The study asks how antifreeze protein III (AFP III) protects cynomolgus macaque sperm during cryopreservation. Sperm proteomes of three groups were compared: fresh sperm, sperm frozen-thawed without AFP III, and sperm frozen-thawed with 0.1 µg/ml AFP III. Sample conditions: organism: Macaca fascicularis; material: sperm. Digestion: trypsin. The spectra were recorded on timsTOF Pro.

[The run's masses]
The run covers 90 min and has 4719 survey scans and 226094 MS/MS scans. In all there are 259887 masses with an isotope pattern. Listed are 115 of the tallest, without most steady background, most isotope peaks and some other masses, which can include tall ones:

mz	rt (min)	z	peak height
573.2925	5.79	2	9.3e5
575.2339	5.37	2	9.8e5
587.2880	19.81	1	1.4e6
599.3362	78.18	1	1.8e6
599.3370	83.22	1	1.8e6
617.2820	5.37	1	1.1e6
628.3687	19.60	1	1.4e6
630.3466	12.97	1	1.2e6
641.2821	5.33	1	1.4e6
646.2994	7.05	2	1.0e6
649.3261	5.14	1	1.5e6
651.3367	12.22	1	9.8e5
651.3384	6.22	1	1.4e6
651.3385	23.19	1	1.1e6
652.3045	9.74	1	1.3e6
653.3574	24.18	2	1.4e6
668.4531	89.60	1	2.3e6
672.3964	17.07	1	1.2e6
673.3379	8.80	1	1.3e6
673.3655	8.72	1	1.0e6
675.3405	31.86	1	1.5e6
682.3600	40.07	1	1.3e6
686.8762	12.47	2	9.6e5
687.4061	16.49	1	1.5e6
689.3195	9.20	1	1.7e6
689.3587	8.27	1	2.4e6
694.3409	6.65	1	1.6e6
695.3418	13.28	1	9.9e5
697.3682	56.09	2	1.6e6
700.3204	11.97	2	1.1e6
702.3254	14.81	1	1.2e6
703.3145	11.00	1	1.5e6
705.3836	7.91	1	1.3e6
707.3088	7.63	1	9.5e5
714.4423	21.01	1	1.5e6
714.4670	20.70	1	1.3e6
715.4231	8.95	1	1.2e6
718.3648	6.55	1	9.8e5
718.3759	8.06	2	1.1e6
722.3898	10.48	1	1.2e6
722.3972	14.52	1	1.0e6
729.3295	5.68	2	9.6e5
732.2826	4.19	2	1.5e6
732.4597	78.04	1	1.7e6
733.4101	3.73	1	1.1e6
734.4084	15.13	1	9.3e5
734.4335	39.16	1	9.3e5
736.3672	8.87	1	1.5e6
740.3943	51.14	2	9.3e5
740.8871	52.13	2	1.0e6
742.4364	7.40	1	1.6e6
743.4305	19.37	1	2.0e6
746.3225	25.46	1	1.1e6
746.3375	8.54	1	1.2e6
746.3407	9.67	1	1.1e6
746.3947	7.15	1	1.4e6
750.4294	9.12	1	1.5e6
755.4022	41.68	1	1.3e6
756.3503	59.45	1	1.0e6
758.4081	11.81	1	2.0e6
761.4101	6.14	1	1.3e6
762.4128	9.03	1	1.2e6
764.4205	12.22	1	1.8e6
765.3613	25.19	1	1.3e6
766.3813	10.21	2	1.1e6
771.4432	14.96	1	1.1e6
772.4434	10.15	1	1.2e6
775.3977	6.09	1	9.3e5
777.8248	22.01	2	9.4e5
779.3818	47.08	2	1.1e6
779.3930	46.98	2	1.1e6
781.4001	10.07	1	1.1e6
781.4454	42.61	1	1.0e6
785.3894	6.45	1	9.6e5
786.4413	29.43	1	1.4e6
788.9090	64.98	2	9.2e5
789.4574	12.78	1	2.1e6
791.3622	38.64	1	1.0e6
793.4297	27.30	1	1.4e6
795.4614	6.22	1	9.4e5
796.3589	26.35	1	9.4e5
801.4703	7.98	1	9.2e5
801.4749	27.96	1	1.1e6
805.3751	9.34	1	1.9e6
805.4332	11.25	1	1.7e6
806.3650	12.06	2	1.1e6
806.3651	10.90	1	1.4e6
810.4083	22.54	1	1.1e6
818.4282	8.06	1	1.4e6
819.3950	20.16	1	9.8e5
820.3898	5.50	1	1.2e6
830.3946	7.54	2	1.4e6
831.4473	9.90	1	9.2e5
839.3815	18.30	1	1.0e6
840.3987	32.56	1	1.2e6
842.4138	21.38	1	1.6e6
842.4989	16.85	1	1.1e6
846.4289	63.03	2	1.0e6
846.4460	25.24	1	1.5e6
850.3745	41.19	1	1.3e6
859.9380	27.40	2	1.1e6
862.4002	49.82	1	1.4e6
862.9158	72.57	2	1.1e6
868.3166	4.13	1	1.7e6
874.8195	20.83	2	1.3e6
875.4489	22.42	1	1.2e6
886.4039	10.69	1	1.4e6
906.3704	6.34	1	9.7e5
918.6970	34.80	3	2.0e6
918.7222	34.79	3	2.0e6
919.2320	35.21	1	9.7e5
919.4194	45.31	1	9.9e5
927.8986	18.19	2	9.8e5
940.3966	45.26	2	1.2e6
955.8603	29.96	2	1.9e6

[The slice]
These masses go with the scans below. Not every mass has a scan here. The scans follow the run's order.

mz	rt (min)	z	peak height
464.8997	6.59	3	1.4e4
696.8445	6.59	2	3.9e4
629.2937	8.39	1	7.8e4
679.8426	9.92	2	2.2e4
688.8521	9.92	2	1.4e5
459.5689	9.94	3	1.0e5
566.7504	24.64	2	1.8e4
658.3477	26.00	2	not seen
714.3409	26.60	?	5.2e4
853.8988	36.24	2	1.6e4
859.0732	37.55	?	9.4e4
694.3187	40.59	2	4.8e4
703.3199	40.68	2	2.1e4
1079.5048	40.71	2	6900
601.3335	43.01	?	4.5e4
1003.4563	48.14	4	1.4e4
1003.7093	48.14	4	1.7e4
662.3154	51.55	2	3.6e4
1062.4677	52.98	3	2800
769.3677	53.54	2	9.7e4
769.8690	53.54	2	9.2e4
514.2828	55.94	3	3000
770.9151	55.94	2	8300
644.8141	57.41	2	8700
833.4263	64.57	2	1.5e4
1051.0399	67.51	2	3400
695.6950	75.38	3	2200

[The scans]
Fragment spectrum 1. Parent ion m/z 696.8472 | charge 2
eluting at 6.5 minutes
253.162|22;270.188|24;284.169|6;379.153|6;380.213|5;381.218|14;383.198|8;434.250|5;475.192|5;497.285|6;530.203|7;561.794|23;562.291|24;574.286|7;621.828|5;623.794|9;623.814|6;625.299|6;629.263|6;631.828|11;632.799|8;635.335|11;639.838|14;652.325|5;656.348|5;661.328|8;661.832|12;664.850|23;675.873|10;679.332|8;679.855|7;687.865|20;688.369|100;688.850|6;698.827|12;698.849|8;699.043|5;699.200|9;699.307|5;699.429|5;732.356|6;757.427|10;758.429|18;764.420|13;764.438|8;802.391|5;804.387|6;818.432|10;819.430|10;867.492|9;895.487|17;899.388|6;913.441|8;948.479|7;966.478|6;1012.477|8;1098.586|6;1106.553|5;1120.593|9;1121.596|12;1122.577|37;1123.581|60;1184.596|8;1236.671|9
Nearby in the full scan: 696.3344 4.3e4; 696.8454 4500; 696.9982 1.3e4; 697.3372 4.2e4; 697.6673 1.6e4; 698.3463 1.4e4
Proposed peptides:
1. AHSSM(ox)VGVNLPHK | good
Fragment ions:
284.169 → y2
381.218 → y3
530.203 → b5
623.794 → b12^2+
629.263 → b6
652.325 → y12-H2O^2+
661.328 → y12^2+
661.832 → y12^2+ isotope
664.850 → precursor-CH4SO^2+
764.438 → y7
899.388 → b9
948.479 → b10-CH4SO
1012.477 → b10
1120.593 → y11-CH4SO
1121.596 → y11-CH4SO isotope
1184.596 → y11

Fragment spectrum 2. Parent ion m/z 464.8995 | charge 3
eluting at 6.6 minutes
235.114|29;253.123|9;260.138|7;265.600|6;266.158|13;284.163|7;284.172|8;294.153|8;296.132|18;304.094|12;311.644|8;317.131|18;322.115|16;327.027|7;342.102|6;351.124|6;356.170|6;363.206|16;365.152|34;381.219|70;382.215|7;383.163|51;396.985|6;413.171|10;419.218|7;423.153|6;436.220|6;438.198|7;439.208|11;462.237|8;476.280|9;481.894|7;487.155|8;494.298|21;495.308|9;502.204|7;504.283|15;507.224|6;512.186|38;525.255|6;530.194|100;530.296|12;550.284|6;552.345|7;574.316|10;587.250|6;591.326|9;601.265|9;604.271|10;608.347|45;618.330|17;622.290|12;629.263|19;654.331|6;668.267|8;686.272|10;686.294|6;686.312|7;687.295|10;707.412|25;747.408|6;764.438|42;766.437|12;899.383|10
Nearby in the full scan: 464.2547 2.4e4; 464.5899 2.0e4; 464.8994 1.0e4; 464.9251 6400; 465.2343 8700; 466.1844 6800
The same neutral mass as scan 1, in a different charge state and at about the same time. The peaks in common include that scan's b5, b6, b9, y2, y3 and y7.
Proposed peptides:
1. AHSSM(ox)VGVNLPHK | firm
Fragment ions:
235.114 → internal-PH
265.600 → b5^2+
266.158 → y2-H2O
284.172 → y2
296.132 → b3
365.152 → b4-H2O
381.219 → y3
383.163 → b4
494.298 → y4
502.204 → a5
512.186 → b5-H2O
530.194 → b5
591.326 → y5-NH3
608.347 → y5
622.290 → b7-CH4SO
629.263 → b6
668.267 → b7-H2O
686.294 → b7
707.412 → y6
747.408 → y7-NH3
764.438 → y7
899.383 → b9

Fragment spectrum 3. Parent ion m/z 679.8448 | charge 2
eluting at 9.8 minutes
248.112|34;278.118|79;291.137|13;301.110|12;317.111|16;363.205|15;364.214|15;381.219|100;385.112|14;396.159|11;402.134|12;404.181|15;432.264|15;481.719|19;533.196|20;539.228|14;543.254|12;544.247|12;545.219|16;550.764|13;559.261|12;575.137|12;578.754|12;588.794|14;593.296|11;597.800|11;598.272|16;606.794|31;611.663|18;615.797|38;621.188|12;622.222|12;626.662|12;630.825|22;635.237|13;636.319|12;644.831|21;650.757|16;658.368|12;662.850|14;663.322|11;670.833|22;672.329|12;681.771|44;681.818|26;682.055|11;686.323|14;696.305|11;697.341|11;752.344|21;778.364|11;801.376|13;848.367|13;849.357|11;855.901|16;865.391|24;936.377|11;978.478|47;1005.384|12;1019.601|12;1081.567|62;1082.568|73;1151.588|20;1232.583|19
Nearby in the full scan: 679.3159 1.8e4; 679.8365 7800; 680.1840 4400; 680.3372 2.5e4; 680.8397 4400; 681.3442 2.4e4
Proposed peptides: no peptide assigned

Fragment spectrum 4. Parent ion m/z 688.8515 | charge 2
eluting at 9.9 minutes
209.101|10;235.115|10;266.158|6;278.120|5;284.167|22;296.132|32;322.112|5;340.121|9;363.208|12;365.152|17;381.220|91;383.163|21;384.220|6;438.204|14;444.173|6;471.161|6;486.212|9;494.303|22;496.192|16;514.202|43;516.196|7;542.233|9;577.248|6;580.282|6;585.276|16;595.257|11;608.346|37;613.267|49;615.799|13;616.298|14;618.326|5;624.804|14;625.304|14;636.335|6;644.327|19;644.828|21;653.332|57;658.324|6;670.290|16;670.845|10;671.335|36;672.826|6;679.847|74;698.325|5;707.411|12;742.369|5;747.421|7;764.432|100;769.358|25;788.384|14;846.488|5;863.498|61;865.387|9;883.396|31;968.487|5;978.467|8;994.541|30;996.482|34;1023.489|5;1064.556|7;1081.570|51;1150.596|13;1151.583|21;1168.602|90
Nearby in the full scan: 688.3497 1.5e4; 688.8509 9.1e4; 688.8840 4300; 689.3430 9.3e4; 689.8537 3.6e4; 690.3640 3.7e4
Relative to scan 2, this peptide measures about 15.99 Da lighter. The peaks in common include that scan's b3, b4, y2, y3, y4, y5, y6 and y7. Moved by the same mass: that scan's b5 to 514.202, b6 to 613.267, b7 to 670.290, b9 to 883.396.
Proposed peptides:
1. AHSSMVGVNLPHK | firm
Fragment ions:
209.101 → b2
235.115 → internal-PH
266.158 → y2-H2O
278.120 → b3-H2O
284.167 → y2
296.132 → b3
363.208 → y3-H2O
365.152 → b4-H2O
381.220 → y3
383.163 → b4
384.220 → internal-GVNL
494.303 → y4
496.192 → b5-H2O
514.202 → b5
585.276 → a6
595.257 → b6-H2O
608.346 → y5
613.267 → b6
615.799 → b12^2+
616.298 → b12^2+ isotope
644.327 → y12-H2O^2+
644.828 → y12-H2O^2+ isotope
653.332 → y12^2+
670.290 → b7
679.847 → precursor-H2O^2+
707.411 → y6
764.432 → y7
769.358 → b8
863.498 → y8
865.387 → b9-H2O
883.396 → b9
968.487 → a10
978.467 → b10-H2O
994.541 → y9
996.482 → b10
1081.570 → y10
1150.596 → y11-H2O
1151.583 → y11-NH3
1168.602 → y11

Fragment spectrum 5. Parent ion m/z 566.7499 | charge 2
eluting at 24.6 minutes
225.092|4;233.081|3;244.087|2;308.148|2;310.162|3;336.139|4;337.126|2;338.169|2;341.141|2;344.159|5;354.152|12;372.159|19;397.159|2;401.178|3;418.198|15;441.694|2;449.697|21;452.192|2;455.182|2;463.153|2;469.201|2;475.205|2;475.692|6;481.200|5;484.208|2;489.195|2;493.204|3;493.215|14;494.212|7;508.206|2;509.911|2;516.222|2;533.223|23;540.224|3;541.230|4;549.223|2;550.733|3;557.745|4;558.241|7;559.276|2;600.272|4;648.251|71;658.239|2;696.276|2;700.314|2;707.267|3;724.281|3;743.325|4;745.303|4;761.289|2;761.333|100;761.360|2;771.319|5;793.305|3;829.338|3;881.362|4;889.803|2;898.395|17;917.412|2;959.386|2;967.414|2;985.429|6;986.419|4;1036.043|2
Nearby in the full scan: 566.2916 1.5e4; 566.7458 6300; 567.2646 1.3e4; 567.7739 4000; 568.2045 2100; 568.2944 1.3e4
Proposed peptides:
1. FSHLDDNER | firm
Fragment ions:
354.152 → b3-H2O
372.159 → b3
401.178 → y3-NH3
418.198 → y3
449.697 → y7^2+
481.200 → internal-HLDD
484.208 → y8-H2O^2+
493.215 → y8^2+
533.223 → y4
557.745 → precursor-H2O^2+
558.241 → precursor-NH3^2+
600.272 → b5
648.251 → y5
743.325 → y6-H2O
761.333 → y6
829.338 → b7
881.362 → y7-NH3
898.395 → y7
967.414 → y8-H2O
985.429 → y8

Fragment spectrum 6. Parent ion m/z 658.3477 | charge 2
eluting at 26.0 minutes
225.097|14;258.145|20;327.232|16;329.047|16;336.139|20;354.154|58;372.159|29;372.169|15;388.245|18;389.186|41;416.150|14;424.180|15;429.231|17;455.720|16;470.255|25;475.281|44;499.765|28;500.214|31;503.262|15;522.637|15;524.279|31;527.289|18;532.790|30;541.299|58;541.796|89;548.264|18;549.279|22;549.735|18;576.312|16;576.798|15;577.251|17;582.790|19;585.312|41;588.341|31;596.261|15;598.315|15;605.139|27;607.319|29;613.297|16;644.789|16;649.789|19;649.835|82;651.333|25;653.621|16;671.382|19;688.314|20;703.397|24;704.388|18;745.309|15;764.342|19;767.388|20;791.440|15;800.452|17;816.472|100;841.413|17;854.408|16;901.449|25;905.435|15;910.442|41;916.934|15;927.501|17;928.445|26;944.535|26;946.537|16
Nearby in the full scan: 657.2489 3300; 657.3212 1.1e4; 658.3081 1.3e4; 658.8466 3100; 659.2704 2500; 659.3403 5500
Proposed peptides:
1. FSHQLLDSLQK | firm
Fragment ions:
225.097 → internal-SH
258.145 → y2-NH3
354.154 → b3-H2O
372.169 → b3
388.245 → y3
429.231 → internal-LLDS
455.720 → b8-H2O^2+
470.255 → internal-QLLD
475.281 → y4
500.214 → b4
532.790 → y9-NH3^2+
541.299 → y9^2+
576.312 → y10-NH3^2+
576.798 → b10-NH3^2+
585.312 → b10^2+
613.297 → b5
649.835 → precursor-NH3^2+
703.397 → y6
816.472 → y7
841.413 → b7
910.442 → b8-H2O
927.501 → y8-NH3
928.445 → b8
944.535 → y8

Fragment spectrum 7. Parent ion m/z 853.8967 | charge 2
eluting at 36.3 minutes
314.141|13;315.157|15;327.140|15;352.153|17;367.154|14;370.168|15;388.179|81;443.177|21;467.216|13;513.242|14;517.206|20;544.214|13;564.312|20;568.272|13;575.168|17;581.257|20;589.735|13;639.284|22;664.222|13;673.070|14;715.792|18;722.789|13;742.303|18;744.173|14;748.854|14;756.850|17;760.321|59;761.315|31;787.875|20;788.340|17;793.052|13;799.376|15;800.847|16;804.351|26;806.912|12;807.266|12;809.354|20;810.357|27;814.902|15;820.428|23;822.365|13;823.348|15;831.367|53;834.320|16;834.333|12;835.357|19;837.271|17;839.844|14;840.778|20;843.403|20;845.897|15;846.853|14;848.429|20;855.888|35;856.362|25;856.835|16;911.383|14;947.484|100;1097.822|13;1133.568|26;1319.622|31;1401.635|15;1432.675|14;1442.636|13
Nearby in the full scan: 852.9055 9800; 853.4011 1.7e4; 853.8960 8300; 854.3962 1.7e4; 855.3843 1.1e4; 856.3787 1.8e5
Proposed peptides:
1. VDHQTGPIVWGEPGTN | fair
Fragment ions:
352.153 → b3
370.168 → y4-H2O
388.179 → y4
581.257 → b5
742.303 → y7-H2O
760.321 → y7
787.875 → b15^2+
820.428 → a8
848.429 → b8
947.484 → b9
1133.568 → b10
1319.622 → b12

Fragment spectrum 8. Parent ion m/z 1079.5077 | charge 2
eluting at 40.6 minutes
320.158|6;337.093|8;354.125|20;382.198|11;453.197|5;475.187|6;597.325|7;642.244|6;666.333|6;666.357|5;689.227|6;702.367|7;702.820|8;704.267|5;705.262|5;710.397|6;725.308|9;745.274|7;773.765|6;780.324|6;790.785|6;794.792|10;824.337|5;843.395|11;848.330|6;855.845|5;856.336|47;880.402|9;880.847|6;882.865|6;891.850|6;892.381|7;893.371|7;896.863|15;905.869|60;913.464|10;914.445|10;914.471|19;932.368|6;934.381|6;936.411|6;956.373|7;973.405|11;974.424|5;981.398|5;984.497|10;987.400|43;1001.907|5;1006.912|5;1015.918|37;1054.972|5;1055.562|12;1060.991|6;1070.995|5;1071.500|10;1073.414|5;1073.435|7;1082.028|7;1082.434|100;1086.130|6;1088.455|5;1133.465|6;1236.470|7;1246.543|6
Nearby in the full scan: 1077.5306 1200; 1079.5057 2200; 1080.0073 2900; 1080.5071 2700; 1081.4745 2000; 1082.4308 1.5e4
Proposed peptides:
1. ALSQPVSC(cam)MEAAPNPTESLR | fair
Fragment ions:
382.198 → b4-H2O
666.333 → b7-NH3
702.367 → y6
843.395 → b8
913.464 → y8
974.424 → b9
984.497 → y9
1070.995 → precursor-NH3^2+
1071.500 → precursor-NH3^2+ isotope

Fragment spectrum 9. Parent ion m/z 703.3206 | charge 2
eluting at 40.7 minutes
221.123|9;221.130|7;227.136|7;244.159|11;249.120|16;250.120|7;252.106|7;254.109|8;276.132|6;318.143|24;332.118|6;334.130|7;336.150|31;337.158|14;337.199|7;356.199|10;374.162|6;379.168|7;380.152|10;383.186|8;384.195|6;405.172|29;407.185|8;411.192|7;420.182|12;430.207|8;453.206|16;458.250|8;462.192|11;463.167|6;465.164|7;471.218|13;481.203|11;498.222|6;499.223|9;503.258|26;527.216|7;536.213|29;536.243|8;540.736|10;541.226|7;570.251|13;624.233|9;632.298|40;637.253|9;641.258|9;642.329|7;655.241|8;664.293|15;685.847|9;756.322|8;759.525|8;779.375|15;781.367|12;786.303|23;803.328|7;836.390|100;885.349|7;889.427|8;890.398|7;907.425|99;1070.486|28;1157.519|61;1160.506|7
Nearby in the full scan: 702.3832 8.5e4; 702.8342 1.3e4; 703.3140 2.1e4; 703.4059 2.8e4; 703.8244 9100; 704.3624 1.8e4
Proposed peptides:
1. TFSYAGFEMQPK | firm
Fragment ions:
221.130 → a2
227.136 → y2-NH3
244.159 → y2
249.120 → b2
276.132 → internal-AGF
318.143 → b3-H2O
336.150 → b3
405.172 → internal-AGFE
481.203 → b4-H2O
503.258 → y4
536.213 → internal-FEMQ
570.251 → b5
632.298 → y5
756.322 → b7-H2O
779.375 → y6
836.390 → y7
890.398 → y8-NH3
907.425 → y8
1070.486 → y9
1157.519 → y10

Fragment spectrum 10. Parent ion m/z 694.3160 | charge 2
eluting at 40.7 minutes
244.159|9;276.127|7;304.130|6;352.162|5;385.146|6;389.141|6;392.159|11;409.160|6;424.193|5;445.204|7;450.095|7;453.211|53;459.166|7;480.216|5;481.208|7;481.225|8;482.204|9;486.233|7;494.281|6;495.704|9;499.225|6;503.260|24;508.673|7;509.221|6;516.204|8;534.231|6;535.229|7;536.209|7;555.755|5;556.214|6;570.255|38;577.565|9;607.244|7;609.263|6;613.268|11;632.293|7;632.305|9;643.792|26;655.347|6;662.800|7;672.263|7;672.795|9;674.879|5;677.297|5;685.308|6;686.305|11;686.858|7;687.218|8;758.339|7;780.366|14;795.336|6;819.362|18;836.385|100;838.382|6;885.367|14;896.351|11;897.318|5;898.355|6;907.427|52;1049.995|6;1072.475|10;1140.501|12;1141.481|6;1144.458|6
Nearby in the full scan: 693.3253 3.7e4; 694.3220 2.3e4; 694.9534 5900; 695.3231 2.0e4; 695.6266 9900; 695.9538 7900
Against scan 9, the neutral mass is about 18.01 Da lighter. Shared peaks include that scan's y2, y4, y5, y7 and y8.
Proposed peptides:
1. TFS(-h2o)YAGFEMQPK | fair
2. T(-h2o)FSYAGFEMQPK | speculative
Fragment ions for the leading candidate:
244.159 → y2
445.204 → y8-H2O^2+
453.211 → a4
481.208 → b4
486.233 → y4-NH3
503.260 → y4
534.231 → b5-H2O
536.209 → internal-FEMQ
570.255 → y10^2+
609.263 → b6
632.305 → y5
643.792 → y11^2+
685.308 → precursor-H2O^2+
819.362 → y7-NH3
836.385 → y7
885.367 → b8
907.427 → y8
1144.458 → b10

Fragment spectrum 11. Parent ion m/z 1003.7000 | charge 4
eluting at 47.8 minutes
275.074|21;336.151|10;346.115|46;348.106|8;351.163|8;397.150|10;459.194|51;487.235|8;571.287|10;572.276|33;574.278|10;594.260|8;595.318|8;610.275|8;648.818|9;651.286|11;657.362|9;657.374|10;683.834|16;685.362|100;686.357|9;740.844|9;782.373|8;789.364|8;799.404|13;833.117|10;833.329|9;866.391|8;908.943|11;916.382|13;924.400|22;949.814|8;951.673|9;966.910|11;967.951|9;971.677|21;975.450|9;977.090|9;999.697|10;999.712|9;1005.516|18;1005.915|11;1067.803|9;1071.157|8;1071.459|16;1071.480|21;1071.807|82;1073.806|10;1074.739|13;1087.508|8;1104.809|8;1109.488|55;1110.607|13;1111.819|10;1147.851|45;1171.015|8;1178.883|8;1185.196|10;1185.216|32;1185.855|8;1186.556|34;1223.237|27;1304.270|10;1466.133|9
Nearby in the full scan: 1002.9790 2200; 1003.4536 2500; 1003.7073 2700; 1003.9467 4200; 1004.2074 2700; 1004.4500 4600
Proposed peptides:
1. NC(cam)AILINPQGPFSQ(deam)C(cam)HQVVPPQSSFASC(cam)VHGQC(cam)GTK | speculative
2. NC(cam)AILINPQGPFSQC(cam)HQ(deam)VVPPQSSFASC(cam)VHGQC(cam)GTK | speculative
3. NC(cam)AILINPQGPFSQC(cam)HQVVPPQSSFASC(cam)VHGQC(cam)GTK picked at isotope +1 | speculative
4. NC(cam)AILINPQ(deam)GPFSQC(cam)HQVVPPQSSFASC(cam)VHGQC(cam)GTK | speculative
Fragment ions for the leading candidate:
275.074 → b2
346.115 → b3
459.194 → b4
572.276 → b5
685.362 → b6
782.373 → b7-NH3
799.404 → b7
924.400 → y17^2+
1071.807 → y29^3+
1087.508 → y20^2+
1185.216 → y32^3+
1466.133 → y26^2+

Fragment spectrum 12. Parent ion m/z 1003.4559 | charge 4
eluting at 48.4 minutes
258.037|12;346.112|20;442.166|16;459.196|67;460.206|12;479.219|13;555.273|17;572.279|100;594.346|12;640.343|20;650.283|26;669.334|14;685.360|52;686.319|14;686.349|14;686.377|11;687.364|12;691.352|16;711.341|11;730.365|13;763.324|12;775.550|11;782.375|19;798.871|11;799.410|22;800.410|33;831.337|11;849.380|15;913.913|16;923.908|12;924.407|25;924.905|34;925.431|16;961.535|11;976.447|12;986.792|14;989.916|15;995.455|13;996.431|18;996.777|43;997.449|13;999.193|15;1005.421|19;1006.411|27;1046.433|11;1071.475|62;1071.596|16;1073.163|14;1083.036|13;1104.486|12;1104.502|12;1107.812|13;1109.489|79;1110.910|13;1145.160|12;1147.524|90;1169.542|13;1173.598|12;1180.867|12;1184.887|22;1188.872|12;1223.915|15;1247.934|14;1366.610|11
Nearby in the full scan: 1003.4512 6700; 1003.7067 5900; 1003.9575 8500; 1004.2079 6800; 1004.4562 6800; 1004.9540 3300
Proposed peptides:
1. NC(cam)AILINPQGPFSQC(cam)HQVVPPQSSFASC(cam)VHGQC(cam)GTK | good
Fragment ions:
346.112 → b3
442.166 → b4-NH3
459.196 → b4
572.279 → b5
650.283 → y6
685.360 → b6
763.324 → y14^2+
782.375 → b7-NH3
799.410 → b7
924.407 → y17^2+
924.905 → y17^2+ isotope
996.431 → y27^3+
999.193 → precursor-NH3^4+
1046.433 → y9
1071.475 → y29^3+
1109.489 → y30^3+
1147.524 → y21-NH3^2+
1184.887 → y32^3+

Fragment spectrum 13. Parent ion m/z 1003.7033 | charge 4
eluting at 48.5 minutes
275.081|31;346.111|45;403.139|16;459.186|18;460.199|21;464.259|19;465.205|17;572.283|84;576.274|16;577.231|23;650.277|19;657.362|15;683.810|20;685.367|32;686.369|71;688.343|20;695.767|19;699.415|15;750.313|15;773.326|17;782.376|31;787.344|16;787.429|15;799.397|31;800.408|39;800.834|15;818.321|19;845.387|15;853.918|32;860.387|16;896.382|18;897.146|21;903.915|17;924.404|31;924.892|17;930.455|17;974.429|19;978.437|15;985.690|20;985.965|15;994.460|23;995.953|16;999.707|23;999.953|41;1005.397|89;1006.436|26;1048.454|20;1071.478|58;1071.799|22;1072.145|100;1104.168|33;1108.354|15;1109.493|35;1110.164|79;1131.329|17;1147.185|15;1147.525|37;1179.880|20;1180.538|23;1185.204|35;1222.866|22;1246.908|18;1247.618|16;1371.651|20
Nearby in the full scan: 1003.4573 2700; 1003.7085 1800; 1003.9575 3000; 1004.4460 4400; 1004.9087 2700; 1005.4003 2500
Proposed peptides:
1. NC(cam)AILINPQGPFSQC(cam)HQVVPPQ(deam)SSFASC(cam)VHGQC(cam)GTK | speculative
2. NC(cam)AILINPQGPFSQC(cam)HQVVPPQSSFASC(cam)VHGQC(cam)GTK picked at isotope +1 | speculative
3. NC(cam)AILINPQGPFSQC(cam)HQ(deam)VVPPQSSFASC(cam)VHGQC(cam)GTK | speculative
4. NC(cam)AILINPQGPFSQ(deam)C(cam)HQVVPPQSSFASC(cam)VHGQC(cam)GTK | speculative
Fragment ions for the leading candidate:
275.081 → b2
346.111 → b3
464.259 → internal-HQVV
465.205 → y4
572.283 → b5
650.277 → y6
685.367 → b6
782.376 → b7-NH3
787.344 → y7
799.397 → b7
896.382 → y24^3+
924.892 → y17^2+
974.429 → y18^2+
1071.799 → y29^3+
1147.525 → y31^3+
1185.204 → y32^3+

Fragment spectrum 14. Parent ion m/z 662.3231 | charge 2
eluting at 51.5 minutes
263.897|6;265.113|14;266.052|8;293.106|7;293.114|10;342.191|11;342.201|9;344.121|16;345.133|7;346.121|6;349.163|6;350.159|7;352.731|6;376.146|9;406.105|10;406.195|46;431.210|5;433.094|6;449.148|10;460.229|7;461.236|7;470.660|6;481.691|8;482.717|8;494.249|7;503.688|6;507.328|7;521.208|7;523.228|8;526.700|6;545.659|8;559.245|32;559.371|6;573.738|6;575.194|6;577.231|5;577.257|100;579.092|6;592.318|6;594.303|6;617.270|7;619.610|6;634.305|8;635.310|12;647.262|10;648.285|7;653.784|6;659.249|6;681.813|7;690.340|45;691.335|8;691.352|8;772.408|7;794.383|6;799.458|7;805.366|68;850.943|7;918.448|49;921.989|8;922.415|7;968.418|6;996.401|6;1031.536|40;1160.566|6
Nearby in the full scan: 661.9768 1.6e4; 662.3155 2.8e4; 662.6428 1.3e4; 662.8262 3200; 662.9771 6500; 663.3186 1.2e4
Proposed peptides:
1. YELIDIPMDSK | firm
Fragment ions:
265.113 → a2
293.114 → b2
344.121 → internal-PMD
349.163 → y3
406.195 → b3
559.245 → y5-H2O
577.257 → y5
634.305 → b5
690.340 → y6
805.366 → y7
918.448 → y8
1031.536 → y9
1160.566 → y10

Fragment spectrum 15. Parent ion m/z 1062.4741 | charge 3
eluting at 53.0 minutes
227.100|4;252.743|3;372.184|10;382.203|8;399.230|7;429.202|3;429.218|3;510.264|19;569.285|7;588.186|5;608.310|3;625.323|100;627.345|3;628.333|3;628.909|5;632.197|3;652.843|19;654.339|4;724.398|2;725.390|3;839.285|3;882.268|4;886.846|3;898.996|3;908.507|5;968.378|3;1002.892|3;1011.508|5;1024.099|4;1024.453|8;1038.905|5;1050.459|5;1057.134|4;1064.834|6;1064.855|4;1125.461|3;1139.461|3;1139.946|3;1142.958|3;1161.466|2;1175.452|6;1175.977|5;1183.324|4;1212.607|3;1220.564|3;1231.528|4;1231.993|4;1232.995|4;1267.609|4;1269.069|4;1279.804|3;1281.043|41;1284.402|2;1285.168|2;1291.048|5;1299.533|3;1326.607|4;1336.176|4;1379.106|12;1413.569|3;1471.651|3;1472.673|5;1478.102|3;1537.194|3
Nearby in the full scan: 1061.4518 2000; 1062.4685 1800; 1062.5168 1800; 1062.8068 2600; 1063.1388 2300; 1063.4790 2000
Proposed peptides:
1. HYYWTSTSGESYDHSSNAGFALVPVGQQP | good
Fragment ions:
227.100 → y2-NH3
372.184 → y3
429.202 → y4
510.264 → internal-PVGQQ
608.310 → y6-NH3
625.323 → y6
724.398 → y7
908.507 → y9
1139.461 → b20^2+
1231.528 → b22^2+
1281.043 → b23^2+
1299.533 → b11
1379.106 → b25^2+
1471.651 → b27^2+

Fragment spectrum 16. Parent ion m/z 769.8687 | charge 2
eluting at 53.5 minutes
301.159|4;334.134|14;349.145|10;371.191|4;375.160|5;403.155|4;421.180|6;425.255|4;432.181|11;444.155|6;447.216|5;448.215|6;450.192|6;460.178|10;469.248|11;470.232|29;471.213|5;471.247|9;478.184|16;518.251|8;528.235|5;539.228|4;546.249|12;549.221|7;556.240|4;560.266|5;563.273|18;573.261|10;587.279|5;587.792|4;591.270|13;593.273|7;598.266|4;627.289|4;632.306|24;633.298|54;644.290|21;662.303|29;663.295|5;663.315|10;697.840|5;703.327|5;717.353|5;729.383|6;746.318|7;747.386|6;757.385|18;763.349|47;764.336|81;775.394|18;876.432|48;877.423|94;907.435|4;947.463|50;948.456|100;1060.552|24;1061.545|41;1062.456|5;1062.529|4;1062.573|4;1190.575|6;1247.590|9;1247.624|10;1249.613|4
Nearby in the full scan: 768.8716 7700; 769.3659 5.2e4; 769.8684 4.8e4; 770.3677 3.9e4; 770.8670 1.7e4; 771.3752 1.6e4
Proposed peptides:
1. GSFGELALMYN(-nh3)TPR | speculative
Fragment ions:
349.145 → b4
371.191 → internal-GELA
450.192 → a5
460.178 → b5-H2O
470.232 → y4
478.184 → b5
573.261 → b6-H2O
587.279 → y10-NH3^2+
591.270 → b6
633.298 → y5
644.290 → b7-H2O
662.303 → b7
697.840 → y12^2+
746.318 → y6-H2O
757.385 → b8-H2O
764.336 → y6
775.394 → b8
877.423 → y7
948.456 → y8
1061.545 → y9
1190.575 → y10
1247.624 → y11

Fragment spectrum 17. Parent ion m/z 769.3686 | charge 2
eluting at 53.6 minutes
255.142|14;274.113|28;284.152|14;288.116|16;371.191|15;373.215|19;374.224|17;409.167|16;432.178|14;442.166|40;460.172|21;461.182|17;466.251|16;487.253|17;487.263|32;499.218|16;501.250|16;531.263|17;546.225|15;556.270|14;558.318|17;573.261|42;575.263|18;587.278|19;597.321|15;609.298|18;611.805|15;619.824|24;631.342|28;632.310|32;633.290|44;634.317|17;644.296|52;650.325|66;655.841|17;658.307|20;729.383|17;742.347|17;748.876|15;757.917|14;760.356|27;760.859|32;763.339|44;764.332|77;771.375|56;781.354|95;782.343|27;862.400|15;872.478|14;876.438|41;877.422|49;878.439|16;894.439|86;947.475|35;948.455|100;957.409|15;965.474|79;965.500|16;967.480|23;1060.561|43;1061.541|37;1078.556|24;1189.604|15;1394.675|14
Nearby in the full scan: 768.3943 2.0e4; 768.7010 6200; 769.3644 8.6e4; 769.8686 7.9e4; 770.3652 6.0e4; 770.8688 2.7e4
Proposed peptides:
1. GSFGE(-h2o)LALMYNTPR | fair
2. GS(-h2o)FGELALMYNTPR | speculative
Fragment ions for the leading candidate:
255.142 → y2-NH3
274.113 → b3-H2O
373.215 → y3
442.166 → b5-H2O
460.172 → b5
487.263 → y4
531.263 → y9-NH3^2+
573.261 → b6
632.310 → y5-H2O
633.290 → y5-NH3
644.296 → b7
650.325 → y5
760.356 → precursor-H2O^2+
760.859 → precursor-NH3^2+
763.339 → y6-H2O
764.332 → y6-NH3
781.354 → y6
876.438 → y7-H2O
877.422 → y7-NH3
894.439 → y7
947.475 → y8-H2O
948.455 → y8-NH3
965.500 → y8
1060.561 → y9-H2O
1061.541 → y9-NH3
1078.556 → y9
1189.604 → y10

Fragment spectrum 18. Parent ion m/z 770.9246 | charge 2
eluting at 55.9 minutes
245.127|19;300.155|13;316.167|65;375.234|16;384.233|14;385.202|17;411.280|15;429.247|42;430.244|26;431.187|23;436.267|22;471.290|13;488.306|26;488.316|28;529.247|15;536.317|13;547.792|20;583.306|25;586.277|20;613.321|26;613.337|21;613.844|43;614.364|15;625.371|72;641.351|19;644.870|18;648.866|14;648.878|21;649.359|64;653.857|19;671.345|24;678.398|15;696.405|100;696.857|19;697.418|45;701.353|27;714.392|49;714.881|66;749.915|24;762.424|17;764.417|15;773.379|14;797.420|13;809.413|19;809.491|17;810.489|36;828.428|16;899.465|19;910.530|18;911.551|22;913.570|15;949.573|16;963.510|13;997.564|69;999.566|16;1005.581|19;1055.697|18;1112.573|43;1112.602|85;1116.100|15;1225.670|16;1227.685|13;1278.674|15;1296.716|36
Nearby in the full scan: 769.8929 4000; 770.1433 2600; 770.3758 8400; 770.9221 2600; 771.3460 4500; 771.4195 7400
Proposed peptides:
1. LMALDSTIAHLSLR | firm
Fragment ions:
245.127 → b2
316.167 → b3
375.234 → y3
429.247 → b4
471.290 → y4-NH3
488.316 → y4
547.792 → y10-H2O^2+
613.337 → y11^2+
625.371 → y5
648.866 → y12^2+
678.398 → y6-H2O
696.405 → y6
714.392 → y13^2+
762.424 → precursor-NH3^2+
809.491 → y7
910.530 → y8
997.564 → y9
1112.602 → y10
1225.670 → y11
1296.716 → y12

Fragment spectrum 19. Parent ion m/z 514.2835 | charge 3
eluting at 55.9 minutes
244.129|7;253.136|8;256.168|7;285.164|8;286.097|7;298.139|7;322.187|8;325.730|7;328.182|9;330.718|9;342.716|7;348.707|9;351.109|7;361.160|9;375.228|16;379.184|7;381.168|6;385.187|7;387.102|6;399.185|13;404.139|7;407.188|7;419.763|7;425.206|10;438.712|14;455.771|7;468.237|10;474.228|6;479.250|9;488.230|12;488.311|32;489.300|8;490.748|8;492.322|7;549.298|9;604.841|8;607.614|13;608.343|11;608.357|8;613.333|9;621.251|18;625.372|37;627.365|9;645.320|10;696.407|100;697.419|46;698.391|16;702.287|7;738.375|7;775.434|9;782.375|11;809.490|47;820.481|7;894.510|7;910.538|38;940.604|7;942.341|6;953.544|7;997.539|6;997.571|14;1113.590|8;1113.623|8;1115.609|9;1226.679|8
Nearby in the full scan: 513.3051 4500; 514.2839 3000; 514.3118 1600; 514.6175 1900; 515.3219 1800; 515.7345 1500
The same neutral mass as scan 18, at another charge and at about the same time. The peaks in common include that scan's y3, y4, y5, y6, y7, y8 and y9.
Proposed peptides:
1. LMALDSTIAHLSLR | firm
Fragment ions:
348.707 → y6^2+
375.228 → y3
455.771 → y8^2+
488.311 → y4
608.343 → y5-NH3
625.372 → y5
696.407 → y6
809.490 → y7
910.538 → y8
997.571 → y9

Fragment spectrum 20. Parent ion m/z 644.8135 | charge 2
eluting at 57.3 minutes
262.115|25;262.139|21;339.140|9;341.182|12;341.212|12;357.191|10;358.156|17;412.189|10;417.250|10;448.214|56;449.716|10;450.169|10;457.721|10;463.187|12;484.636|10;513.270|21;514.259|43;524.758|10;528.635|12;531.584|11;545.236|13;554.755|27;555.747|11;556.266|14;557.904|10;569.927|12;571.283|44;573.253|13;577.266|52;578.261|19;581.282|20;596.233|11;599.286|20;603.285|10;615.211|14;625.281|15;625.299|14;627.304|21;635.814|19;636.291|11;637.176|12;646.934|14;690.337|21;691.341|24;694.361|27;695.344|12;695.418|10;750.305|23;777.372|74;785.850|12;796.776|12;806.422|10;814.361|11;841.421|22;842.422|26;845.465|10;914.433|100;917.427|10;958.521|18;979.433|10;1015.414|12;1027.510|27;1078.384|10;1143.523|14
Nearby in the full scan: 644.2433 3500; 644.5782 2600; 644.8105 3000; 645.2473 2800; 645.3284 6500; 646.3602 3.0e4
Proposed peptides:
1. FNIHSLEWDK | firm
Fragment ions:
262.115 → b2
262.139 → y2
357.191 → b3-H2O
448.214 → y3
457.721 → y7^2+
514.259 → b8^2+
571.283 → y9^2+
577.266 → y4
581.282 → b5-H2O
599.286 → b5
635.814 → precursor-H2O^2+
690.337 → y5
694.361 → b6-H2O
695.344 → b6-NH3
777.372 → y6
841.421 → b7
914.433 → y7
1027.510 → b8

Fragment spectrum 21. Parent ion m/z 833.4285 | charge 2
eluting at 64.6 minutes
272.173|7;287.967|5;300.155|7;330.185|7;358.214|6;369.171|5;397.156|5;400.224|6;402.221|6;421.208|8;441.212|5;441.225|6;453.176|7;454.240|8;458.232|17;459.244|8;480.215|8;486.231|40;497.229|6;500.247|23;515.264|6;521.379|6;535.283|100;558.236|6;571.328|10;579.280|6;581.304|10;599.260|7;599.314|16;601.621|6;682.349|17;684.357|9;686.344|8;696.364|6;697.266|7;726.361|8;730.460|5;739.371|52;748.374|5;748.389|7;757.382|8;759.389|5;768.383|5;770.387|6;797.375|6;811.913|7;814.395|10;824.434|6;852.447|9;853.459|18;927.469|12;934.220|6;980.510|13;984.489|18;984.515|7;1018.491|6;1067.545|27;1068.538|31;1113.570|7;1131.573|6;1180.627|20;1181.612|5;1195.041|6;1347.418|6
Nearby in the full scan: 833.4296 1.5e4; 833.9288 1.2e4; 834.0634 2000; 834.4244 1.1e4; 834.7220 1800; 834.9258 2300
Proposed peptides:
1. VAEWISQLGFPQYK | firm
Fragment ions:
300.155 → b3
421.208 → y3-NH3
486.231 → b4
500.247 → internal-AEWI
535.283 → y4
581.304 → b5-H2O
599.314 → b5
682.349 → y5
686.344 → b6
739.371 → y6
748.374 → y12^2+
797.375 → b7-NH3
814.395 → b7
852.447 → y7
980.510 → y8
984.515 → b9
1067.545 → y9
1113.570 → b10-H2O
1131.573 → b10
1180.627 → y10

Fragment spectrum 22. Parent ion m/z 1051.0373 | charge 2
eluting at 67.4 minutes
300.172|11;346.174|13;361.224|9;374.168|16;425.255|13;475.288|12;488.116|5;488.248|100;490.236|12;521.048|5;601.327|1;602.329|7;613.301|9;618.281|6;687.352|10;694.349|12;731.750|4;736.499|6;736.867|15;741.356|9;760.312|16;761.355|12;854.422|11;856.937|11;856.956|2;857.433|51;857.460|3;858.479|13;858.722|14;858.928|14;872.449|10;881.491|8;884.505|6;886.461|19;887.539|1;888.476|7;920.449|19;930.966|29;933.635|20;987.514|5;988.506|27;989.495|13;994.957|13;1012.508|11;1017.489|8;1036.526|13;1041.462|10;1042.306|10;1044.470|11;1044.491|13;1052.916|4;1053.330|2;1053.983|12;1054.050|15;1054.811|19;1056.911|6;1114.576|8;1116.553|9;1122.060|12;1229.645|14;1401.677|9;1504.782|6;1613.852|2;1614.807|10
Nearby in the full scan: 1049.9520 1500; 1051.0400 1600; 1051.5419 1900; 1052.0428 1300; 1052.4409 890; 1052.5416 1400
Proposed peptides:
1. AGIFPGDTILETGEVIPPM(ox)K | good
Fragment ions:
374.168 → y3-NH3
488.248 → y4
601.327 → y5
741.356 → b8-H2O
854.422 → b9-H2O
856.937 → y16^2+
872.449 → b9
886.461 → y8
987.514 → y9
1114.576 → b11
1116.553 → y10
1229.645 → y11
1401.677 → b14
1613.852 → b16

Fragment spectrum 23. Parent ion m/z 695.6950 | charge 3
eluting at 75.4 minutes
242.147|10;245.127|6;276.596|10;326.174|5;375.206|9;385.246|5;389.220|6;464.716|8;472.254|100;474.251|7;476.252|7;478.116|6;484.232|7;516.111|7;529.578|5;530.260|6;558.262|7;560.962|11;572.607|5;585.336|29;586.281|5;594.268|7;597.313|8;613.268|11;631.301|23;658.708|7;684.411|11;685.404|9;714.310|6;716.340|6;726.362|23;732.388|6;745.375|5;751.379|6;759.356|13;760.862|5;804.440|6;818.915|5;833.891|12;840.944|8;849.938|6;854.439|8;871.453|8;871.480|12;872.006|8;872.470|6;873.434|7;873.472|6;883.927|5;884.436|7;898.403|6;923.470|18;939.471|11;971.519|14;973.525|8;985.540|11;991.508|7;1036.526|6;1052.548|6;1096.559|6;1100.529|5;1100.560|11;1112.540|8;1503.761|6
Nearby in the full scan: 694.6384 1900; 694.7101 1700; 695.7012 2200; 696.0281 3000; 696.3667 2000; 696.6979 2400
Relative to scan 22, the neutral mass is about 16.00 Da lighter. Shifted by that mass: scan 22's y4 to 472.254, y5 to 585.336, y9 to 971.519, y10 to 1100.560.
Proposed peptides:
1. AGIFPGDTILETGEVIPPMK | good
Fragment ions:
242.147 → b3
375.206 → y3
389.220 → b4
472.254 → y4
585.336 → y5
684.411 → y6
759.356 → b8
854.439 → b9-H2O
971.519 → y9
985.540 → b10
1096.559 → b11-H2O
1100.560 → y10

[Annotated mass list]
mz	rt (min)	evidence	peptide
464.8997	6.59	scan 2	AHSSM(ox)VGVNLPHK
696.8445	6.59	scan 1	AHSSM(ox)VGVNLPHK
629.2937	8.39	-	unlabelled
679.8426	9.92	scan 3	unlabelled
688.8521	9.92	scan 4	AHSSMVGVNLPHK
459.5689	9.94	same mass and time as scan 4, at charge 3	AHSSMVGVNLPHK
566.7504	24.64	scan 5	FSHLDDNER
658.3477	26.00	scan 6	FSHQLLDSLQK
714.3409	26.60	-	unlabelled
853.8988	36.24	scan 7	VDHQTGPIVWGEPGTN (uncertain)
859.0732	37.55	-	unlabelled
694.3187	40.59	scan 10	TFS(-h2o)YAGFEMQPK (site uncertain)
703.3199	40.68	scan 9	TFSYAGFEMQPK
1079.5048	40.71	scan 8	ALSQPVSC(cam)MEAAPNPTESLR (uncertain)
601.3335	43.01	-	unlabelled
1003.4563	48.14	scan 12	NC(cam)AILINPQGPFSQC(cam)HQVVPPQSSFASC(cam)VHGQC(cam)GTK
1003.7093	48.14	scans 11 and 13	NC(cam)AILINPQGPFSQC(cam)HQVVPPQ(deam)SSFASC(cam)VHGQC(cam)GTK (only a guess)
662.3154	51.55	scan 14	YELIDIPMDSK
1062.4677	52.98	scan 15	HYYWTSTSGESYDHSSNAGFALVPVGQQP
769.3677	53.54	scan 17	GSFGE(-h2o)LALMYNTPR (site uncertain)
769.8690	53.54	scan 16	GSFGELALMYN(-nh3)TPR (only a guess)
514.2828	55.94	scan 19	LMALDSTIAHLSLR
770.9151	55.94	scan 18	LMALDSTIAHLSLR
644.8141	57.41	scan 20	FNIHSLEWDK
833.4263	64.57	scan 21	VAEWISQLGFPQYK
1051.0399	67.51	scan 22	AGIFPGDTILETGEVIPPM(ox)K
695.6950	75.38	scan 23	AGIFPGDTILETGEVIPPMK